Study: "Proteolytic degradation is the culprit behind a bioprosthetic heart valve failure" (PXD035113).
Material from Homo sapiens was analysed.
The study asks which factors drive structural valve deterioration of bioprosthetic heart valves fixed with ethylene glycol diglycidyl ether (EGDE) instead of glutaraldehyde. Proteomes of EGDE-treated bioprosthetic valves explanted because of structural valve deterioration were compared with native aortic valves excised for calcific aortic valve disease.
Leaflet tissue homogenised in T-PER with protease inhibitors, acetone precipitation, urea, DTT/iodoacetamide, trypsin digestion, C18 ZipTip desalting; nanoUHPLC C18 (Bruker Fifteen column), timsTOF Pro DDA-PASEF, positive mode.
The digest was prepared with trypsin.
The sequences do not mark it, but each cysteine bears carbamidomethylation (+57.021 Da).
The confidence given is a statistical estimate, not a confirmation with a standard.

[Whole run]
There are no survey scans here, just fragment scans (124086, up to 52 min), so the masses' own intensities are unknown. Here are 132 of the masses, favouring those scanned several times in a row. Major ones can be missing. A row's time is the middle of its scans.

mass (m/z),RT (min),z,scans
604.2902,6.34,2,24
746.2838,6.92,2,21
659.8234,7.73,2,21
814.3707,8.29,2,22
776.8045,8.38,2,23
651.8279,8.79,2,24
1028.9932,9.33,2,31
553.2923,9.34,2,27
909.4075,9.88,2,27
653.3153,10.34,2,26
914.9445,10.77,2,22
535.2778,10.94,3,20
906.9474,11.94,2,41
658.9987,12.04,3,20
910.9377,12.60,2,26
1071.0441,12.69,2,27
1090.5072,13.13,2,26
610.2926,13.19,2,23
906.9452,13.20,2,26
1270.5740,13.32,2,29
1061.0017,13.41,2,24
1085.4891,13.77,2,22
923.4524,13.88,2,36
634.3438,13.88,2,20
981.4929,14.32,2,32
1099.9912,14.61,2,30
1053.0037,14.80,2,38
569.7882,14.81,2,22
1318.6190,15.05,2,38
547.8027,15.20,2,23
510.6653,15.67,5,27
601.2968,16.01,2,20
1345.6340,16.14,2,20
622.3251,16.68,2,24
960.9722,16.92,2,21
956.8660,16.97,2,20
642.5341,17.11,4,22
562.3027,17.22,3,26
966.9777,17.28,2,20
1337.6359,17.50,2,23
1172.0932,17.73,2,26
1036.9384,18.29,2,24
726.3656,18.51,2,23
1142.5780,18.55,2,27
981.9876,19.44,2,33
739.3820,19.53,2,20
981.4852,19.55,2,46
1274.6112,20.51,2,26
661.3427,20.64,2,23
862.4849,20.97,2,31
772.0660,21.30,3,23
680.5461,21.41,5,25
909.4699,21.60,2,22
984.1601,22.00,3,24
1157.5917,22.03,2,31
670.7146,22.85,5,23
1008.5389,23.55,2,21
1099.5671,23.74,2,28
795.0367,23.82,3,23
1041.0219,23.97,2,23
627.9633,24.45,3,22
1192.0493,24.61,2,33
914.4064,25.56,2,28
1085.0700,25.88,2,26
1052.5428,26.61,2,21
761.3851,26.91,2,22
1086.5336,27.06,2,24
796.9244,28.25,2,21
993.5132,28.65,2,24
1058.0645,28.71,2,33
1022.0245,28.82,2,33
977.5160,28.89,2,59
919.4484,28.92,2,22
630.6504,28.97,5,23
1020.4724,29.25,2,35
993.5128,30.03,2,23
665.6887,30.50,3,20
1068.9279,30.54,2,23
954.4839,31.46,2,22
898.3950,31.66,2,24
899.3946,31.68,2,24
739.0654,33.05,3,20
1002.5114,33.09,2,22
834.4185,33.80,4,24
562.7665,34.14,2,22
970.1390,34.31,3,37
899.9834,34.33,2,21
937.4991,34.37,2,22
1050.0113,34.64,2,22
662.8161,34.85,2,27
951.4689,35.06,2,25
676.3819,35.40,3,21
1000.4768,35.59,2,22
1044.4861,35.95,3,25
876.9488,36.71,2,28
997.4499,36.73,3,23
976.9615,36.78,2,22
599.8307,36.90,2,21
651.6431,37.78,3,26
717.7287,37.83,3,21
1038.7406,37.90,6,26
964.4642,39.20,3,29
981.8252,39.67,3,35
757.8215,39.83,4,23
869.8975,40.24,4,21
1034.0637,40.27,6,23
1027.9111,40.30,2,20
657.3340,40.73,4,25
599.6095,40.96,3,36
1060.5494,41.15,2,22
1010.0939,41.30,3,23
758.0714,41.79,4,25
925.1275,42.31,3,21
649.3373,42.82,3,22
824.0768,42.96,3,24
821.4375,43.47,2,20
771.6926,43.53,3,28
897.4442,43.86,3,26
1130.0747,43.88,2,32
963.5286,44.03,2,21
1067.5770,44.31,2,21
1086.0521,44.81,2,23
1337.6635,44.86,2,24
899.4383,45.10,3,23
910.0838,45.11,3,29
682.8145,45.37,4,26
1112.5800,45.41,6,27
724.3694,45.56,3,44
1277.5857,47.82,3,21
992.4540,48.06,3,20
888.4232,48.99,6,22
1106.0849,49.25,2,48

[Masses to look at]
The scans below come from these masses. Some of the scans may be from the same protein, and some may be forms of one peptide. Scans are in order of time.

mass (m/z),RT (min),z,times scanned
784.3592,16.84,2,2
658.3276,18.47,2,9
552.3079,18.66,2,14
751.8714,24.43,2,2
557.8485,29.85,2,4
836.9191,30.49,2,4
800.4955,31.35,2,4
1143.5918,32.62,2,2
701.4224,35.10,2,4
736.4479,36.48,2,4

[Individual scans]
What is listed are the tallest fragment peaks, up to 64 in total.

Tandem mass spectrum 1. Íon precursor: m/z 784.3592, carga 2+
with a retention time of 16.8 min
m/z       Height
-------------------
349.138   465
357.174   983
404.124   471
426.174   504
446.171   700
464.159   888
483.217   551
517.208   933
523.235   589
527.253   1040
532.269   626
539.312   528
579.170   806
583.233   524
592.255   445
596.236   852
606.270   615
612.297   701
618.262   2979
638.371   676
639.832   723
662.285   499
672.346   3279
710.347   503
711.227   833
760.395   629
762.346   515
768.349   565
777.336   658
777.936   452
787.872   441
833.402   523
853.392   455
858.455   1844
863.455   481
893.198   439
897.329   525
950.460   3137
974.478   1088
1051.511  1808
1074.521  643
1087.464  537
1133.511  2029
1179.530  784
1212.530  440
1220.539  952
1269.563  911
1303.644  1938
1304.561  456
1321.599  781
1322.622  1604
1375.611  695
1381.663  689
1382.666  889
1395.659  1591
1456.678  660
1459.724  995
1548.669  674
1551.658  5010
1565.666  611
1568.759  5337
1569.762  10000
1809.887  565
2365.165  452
Fragment ions: 853.392: y9 | 950.460: y10 +P | 1051.511: y11 +T | 606.270: y12^2+ +C | 1381.663: y14 +IG | 357.174: b4 | 517.208: b5 +C | 618.262: b6 +T | 1304.561: b13-H2O | 1375.611: b14-H2O | 1382.666: y14 M+1
Possible identities:
#1 ADIGCTPGSGKDYAGV	0.85

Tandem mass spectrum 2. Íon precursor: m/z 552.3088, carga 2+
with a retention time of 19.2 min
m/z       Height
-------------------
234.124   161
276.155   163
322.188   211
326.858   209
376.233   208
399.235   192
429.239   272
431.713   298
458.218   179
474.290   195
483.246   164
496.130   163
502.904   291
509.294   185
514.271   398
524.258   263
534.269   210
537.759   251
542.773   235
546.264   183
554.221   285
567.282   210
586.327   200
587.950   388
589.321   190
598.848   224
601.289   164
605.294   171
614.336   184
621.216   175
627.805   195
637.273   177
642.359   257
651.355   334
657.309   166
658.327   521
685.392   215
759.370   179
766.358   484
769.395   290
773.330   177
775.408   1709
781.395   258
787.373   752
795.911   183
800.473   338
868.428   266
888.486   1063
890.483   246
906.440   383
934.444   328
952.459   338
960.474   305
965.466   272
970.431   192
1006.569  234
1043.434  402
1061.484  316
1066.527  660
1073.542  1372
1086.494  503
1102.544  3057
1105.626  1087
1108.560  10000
Fragment ions: 276.155: y2 +EK | 474.290: y4 +VV | 589.321: y5 +D | 775.408: y6 +W | 888.486: y7 +I
Possible identities:
#1 SKIWDVVEK	0.80

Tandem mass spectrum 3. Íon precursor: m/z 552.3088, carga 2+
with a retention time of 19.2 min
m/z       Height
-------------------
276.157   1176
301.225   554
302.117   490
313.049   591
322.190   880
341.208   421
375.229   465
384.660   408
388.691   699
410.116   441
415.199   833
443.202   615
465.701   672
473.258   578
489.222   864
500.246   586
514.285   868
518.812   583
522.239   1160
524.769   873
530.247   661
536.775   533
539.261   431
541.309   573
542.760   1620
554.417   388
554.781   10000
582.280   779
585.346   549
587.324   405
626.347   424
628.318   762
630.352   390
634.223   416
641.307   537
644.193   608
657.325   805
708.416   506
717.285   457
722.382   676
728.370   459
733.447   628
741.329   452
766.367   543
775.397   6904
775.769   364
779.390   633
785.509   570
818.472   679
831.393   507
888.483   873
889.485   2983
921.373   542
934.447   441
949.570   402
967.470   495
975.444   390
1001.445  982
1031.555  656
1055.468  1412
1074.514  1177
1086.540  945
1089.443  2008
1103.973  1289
Fragment ions: 276.157: y2 +EK | 375.229: y3 +V | 775.397: y6 +WDV | 888.483: y7 +I | 301.225: a3
Possible identities:
#1 SKIWDVVEK	0.95

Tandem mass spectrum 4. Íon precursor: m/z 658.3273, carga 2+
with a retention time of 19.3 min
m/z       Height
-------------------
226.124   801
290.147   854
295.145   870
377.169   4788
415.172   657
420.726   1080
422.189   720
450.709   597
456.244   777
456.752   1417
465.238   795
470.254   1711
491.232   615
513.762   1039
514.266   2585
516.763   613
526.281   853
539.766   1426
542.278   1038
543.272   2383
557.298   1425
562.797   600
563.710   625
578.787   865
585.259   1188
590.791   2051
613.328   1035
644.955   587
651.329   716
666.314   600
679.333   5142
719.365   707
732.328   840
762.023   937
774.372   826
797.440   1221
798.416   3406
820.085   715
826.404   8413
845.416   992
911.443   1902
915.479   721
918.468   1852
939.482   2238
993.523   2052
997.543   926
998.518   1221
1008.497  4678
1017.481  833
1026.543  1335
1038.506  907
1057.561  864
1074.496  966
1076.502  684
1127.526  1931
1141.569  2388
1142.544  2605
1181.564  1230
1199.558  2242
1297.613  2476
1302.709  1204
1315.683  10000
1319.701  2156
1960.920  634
Fragment ions: 377.169: y4 | 774.372: y7 +HFI | 911.443: y8 +H | 1074.496: y9 +Y | 542.278: b5 | 679.333: b6 +H | 826.404: b7 +F | 939.482: b8 +I | 470.254: b8^2+ | 513.762: b9^2+ +S | 1008.497: b9-H2O | 590.791: b11-H2O^2+ | 585.259: internal YHHF
Possible identities:
#1 AAVYHHFISDGV	0.99

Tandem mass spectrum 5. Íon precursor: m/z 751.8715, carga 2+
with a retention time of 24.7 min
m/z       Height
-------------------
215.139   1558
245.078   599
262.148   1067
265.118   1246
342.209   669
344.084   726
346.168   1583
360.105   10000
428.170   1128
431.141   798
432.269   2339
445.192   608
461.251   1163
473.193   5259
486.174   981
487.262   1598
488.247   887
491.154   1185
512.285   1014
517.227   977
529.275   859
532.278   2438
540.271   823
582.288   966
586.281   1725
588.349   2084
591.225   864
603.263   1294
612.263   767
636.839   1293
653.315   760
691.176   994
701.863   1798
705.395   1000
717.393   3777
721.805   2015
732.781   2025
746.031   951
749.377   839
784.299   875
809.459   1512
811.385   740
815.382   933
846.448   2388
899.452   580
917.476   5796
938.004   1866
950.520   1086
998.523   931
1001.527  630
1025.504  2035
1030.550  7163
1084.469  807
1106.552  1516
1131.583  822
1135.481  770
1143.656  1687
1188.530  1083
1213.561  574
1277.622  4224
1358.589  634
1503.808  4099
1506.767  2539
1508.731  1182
Fragment ions: 262.148: y2 +SR | 588.349: y5 +NIV | 717.393: y6 +E | 846.448: y7 +E | 917.476: y8 +A | 1030.550: y9 +I | 1143.656: y10 +I | 245.078: b2 +DE | 360.105: b3 +D | 473.193: b4 +I | 586.281: b5 +I | 899.452: y8-H2O | 445.192: a4
Possible identities:
#1 DEDIIAEENIVSR	0.99

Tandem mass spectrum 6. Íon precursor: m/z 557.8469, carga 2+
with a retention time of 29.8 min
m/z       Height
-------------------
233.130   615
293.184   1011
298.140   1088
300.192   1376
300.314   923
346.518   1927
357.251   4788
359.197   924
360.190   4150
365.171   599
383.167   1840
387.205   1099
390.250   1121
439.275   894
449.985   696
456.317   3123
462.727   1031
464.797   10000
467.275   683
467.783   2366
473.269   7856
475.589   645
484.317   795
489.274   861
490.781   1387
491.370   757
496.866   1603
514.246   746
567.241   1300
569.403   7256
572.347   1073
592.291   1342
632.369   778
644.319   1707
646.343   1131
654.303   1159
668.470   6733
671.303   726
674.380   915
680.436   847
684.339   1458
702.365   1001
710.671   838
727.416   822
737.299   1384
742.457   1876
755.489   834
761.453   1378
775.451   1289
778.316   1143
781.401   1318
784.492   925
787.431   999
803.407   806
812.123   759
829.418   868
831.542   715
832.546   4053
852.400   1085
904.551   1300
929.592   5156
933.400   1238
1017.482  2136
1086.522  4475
Fragment ions: 357.251: y3 +PLK | 456.317: y4 +V | 569.403: y5 +I | 668.470: y6 +V | 831.542: y7 +Y | 464.797: y8^2+ +P | 360.190: internal VPY | 572.347: internal PYVIV
Possible identities:
#1 SVPYVIVPLK	0.99

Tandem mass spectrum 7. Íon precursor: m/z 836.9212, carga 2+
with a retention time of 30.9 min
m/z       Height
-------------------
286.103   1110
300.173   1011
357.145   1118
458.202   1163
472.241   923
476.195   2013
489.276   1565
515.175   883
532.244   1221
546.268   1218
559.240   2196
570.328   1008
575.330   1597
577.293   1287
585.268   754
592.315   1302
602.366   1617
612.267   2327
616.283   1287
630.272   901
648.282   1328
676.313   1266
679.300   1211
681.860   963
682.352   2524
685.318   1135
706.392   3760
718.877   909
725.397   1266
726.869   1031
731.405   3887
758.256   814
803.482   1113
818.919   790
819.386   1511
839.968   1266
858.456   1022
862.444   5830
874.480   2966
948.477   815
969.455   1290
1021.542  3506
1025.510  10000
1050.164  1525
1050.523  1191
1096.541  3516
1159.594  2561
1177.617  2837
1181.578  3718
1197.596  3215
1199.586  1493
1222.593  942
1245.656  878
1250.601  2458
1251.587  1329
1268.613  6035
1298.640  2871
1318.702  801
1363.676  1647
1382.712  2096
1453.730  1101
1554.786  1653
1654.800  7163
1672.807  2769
Fragment ions: 706.392: b6 | 874.480: b8 +PA | 1021.542: b9 +F | 1181.578: b10 +C | 1268.613: b11 +S | 726.869: b13^2+ +LA | 1250.601: b11-H2O | 1251.587: b11-NH3 | 1363.676: b12-H2O | 682.352: b12-H2O^2+ | 476.195: internal PAFC | 676.313: internal PAFCSL
Possible identities:
#1 VELLHNPAFCSLATT	0.80

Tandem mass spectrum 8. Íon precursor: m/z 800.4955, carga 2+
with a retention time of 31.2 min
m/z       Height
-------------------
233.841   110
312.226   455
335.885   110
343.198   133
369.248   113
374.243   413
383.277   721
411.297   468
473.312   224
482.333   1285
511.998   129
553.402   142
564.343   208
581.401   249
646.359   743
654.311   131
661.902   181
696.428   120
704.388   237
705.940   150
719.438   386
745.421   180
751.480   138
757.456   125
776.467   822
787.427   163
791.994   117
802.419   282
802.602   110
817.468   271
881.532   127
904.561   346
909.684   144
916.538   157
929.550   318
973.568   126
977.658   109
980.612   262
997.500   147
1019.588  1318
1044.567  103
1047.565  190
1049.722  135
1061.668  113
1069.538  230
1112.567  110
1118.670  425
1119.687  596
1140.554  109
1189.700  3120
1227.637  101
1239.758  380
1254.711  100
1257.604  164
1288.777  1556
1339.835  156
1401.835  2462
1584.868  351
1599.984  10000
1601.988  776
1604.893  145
Fragment ions: 374.243: y3 +LNK | 473.312: y4 +V | 719.438: y6 +VF | 776.467: y7 +G | 904.561: y8 +K | 1019.588: y9 +D | 1118.670: y10 +V | 1189.700: y11 +A | 1288.777: y12 +V | 1401.835: y13 +L | 312.226: b3 +VVL | 411.297: b4 +V | 482.333: b5 +A | 581.401: b6 +V | 696.428: b7 +D | 881.532: b9 +KG | 980.612: b10 +V | 564.343: b11^2+ +F | 1339.835: b13 +VL | 661.902: b13-NH3^2+ | 791.994: prec-NH3^2+ | 1599.984: prec | 343.198: internal VDK
Possible identities:
#1 VVLVAVDKGVFVLNK	0.99

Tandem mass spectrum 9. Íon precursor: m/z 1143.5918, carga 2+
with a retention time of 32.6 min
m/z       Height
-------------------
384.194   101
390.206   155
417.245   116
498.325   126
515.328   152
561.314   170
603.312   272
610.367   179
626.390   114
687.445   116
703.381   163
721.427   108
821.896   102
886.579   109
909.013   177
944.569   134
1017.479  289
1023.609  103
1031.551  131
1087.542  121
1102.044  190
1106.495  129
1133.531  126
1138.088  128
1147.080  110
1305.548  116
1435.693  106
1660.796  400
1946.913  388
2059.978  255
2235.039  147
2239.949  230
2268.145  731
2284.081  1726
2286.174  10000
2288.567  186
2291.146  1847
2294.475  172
Fragment ions: 417.245: y3 +ERL | 603.312: y5 +DA | 1017.479: y9 | 1660.796: y15 | 1946.913: y18 +QGT | 2059.978: y19 +L | 626.390: b6 | 821.896: y15-H2O^2+ | 721.427: b7-H2O | 2286.174: prec
Possible identities:
#1 ILLQGTP(ox)VAQMTEDAVDAERL	0.50
#2 ILLQGTPVAQM(ox)TEDAVDAERL	0.40
The doubt is over which residue is modified.

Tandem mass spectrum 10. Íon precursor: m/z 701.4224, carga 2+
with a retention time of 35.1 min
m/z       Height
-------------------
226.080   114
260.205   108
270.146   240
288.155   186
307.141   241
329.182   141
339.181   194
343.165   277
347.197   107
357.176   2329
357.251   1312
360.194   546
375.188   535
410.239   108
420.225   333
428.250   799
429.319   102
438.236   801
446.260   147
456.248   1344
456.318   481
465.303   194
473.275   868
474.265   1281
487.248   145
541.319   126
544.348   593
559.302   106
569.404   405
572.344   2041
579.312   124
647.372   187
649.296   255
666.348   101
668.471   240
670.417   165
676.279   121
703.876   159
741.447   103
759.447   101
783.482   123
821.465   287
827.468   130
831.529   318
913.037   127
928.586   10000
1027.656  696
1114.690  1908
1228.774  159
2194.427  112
Relative to scan 6, the neutral mass is about 287.15 Da heavier. The peaks in common include scan 6's y3, y4, y5, y6 and y7.
Fragment ions: 357.251: y3 +PLK | 456.318: y4 +V | 569.404: y5 +I | 668.471: y6 +V | 831.529: y7 +Y | 928.586: y8 +P | 1027.656: y9 +V | 1114.690: y10 +S | 288.155: b3 +SSL | 375.188: b4 +S | 270.146: b3-H2O | 357.176: b4-H2O | 456.248: b5-H2O | 360.194: internal VPY | 473.275: internal PYVI | 572.344: internal PYVIV
Possible identities:
#1 SSLSVPYVIVPLK	0.99

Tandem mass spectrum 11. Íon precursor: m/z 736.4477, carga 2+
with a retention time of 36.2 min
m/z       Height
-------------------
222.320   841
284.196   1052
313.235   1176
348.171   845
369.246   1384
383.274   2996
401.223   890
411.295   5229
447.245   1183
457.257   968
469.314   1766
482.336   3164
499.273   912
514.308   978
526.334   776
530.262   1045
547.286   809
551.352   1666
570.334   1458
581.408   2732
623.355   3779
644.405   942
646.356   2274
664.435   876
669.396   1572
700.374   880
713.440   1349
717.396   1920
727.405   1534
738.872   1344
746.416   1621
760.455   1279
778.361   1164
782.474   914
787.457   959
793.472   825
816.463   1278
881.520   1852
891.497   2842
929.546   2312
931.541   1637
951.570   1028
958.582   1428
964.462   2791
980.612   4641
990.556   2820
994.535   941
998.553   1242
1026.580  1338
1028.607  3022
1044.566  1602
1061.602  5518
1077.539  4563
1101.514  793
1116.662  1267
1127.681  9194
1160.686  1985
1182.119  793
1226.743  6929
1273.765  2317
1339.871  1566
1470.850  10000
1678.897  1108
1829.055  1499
Relative to scan 8, the neutral mass is about 128.10 Da lighter. Recurring here: scan 8's b4, b5, b6 and b10. Shifted by that mass: scan 8's y9 to 891.497 (y8 here), y10 to 990.556 (y9 here), y11 to 1061.602 (y10 here), y12 to 1160.686 (y11 here), y13 to 1273.765 (y12 here).
Fragment ions: 891.497: y8 | 990.556: y9 +V | 1061.602: y10 +A | 1160.686: y11 +V | 1273.765: y12 +L | 411.295: b4 | 482.336: b5 +A | 581.408: b6 +V | 980.612: b10 | 1127.681: b11 +F | 1226.743: b12 +V | 1044.566: y10-NH3 | 284.196: internal LVA
Possible identities:
#1 VVLVAVDKGVFVLN	0.99

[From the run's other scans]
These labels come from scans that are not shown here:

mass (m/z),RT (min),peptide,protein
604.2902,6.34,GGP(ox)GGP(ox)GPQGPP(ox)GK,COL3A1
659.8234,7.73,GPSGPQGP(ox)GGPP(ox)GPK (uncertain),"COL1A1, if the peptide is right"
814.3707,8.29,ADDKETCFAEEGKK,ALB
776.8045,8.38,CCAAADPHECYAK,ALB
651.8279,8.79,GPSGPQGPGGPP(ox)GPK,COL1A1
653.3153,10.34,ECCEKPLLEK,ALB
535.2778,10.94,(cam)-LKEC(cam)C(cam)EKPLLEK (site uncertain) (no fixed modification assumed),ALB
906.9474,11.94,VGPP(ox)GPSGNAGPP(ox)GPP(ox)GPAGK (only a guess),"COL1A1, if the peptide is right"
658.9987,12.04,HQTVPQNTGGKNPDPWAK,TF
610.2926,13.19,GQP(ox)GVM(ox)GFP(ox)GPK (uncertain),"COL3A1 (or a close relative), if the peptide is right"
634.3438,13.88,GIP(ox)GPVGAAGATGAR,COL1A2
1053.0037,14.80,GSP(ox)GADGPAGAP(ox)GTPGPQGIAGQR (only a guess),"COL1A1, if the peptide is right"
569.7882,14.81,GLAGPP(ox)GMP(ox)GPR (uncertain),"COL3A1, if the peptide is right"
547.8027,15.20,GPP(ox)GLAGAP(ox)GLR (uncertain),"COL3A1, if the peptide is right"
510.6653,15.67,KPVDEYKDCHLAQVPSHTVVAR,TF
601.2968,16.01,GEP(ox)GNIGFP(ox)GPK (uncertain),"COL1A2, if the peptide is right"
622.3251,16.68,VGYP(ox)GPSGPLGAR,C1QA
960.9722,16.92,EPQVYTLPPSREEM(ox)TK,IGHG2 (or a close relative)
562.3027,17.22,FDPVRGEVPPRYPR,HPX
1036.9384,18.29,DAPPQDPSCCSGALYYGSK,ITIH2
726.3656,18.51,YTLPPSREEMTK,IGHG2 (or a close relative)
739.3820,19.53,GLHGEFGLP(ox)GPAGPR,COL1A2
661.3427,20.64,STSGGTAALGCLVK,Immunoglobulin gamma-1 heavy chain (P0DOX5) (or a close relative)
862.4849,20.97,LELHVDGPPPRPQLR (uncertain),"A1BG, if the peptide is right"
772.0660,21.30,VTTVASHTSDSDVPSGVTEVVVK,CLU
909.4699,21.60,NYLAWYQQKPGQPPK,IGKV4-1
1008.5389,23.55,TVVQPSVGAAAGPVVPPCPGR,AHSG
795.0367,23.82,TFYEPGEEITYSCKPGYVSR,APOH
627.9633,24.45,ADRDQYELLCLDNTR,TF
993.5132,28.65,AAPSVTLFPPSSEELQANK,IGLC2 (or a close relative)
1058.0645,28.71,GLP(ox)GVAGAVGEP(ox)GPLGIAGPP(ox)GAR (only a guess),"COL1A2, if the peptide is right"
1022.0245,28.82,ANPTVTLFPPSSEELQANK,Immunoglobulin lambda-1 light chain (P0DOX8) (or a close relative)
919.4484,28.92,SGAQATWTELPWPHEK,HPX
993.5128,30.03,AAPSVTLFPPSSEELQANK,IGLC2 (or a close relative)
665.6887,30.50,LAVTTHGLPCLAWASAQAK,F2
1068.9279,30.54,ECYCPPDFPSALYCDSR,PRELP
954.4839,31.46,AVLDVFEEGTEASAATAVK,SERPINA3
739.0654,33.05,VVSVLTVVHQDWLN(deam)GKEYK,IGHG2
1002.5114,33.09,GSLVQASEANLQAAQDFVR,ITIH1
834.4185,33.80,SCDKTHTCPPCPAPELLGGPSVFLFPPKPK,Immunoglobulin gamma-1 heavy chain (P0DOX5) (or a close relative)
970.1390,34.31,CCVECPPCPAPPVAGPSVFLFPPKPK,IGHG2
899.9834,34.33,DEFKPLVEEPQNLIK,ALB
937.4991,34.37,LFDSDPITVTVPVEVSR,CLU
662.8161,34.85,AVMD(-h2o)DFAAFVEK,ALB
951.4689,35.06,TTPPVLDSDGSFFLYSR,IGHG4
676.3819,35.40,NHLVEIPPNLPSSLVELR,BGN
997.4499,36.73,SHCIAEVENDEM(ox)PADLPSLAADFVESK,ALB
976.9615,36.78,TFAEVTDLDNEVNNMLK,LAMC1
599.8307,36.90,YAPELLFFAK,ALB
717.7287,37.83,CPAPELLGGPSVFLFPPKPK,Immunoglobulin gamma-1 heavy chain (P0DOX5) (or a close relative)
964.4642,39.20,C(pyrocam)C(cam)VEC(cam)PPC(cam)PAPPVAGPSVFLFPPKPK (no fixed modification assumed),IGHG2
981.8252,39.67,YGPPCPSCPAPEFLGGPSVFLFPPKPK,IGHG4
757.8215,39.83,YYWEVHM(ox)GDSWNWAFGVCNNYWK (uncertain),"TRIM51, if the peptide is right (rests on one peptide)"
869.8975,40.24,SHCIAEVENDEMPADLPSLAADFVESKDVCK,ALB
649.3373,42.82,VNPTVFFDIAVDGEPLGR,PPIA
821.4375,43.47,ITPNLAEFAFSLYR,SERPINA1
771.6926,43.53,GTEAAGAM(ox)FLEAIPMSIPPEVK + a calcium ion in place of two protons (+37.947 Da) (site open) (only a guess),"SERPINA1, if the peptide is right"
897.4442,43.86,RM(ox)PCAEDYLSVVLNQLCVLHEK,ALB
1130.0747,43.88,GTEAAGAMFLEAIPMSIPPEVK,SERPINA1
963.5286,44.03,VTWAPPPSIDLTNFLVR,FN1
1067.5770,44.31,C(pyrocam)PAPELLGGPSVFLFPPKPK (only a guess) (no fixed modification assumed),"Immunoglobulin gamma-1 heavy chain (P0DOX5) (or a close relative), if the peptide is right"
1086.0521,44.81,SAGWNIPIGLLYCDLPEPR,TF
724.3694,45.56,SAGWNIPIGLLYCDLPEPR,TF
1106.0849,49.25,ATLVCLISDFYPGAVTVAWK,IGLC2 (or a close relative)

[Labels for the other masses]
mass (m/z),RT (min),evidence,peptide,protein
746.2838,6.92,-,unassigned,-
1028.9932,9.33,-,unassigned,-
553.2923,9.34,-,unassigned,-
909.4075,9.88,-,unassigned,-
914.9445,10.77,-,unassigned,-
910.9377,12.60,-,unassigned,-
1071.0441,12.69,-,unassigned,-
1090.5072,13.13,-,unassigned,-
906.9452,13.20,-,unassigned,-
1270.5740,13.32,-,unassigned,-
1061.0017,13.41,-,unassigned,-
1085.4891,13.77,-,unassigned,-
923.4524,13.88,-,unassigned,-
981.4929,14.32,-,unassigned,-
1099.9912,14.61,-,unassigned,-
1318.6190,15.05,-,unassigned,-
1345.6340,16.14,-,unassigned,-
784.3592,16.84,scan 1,ADIGCTPGSGKDYAGV,C3
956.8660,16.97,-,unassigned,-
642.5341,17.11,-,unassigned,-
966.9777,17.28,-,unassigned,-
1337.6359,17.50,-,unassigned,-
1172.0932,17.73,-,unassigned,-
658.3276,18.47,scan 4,AAVYHHFISDGV,C3
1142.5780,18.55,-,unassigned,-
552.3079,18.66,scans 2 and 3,SKIWDVVEK,C3
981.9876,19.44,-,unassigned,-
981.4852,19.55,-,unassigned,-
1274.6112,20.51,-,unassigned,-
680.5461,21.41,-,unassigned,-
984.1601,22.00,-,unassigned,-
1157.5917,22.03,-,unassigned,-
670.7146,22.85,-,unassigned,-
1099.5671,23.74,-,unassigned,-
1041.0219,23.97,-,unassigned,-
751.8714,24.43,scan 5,DEDIIAEENIVSR,C3
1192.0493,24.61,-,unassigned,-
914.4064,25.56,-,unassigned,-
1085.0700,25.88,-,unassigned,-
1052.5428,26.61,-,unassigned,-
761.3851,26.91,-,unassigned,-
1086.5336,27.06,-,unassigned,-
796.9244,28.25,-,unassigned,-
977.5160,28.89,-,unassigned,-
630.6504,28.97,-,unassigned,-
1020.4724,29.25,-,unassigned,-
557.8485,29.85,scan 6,SVPYVIVPLK,C3
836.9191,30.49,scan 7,VELLHNPAFCSLATT (uncertain),"C3, if the peptide is right"
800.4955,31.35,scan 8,VVLVAVDKGVFVLNK,C3
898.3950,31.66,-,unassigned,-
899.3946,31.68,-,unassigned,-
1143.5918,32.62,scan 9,ILLQGTP(ox)VAQMTEDAVDAERL (site uncertain),C3
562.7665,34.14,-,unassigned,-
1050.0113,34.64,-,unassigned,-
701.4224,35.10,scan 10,SSLSVPYVIVPLK,C3
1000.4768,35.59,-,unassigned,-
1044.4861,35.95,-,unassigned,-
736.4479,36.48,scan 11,VVLVAVDKGVFVLN,C3
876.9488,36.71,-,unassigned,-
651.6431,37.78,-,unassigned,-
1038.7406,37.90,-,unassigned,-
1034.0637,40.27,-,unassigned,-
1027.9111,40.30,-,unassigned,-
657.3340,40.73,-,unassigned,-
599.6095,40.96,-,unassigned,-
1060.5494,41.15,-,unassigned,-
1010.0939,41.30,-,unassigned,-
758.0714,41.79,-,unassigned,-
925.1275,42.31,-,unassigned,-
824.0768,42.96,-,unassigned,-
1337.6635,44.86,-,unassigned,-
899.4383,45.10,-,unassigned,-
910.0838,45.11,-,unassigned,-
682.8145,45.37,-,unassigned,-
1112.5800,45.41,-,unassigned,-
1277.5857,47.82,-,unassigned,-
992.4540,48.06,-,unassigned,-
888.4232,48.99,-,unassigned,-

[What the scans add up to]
- Scans 1, 3, 4, 5, 6, 8, 9, 10 and 11: 9 peptides of Complement C3 (C3, P01024). These scans cover residues 593-607, 614-638, 752-764, 892-904, 914-925 and 980-1000 of its 1663 residues. Scans 2 and 7 may belong here too.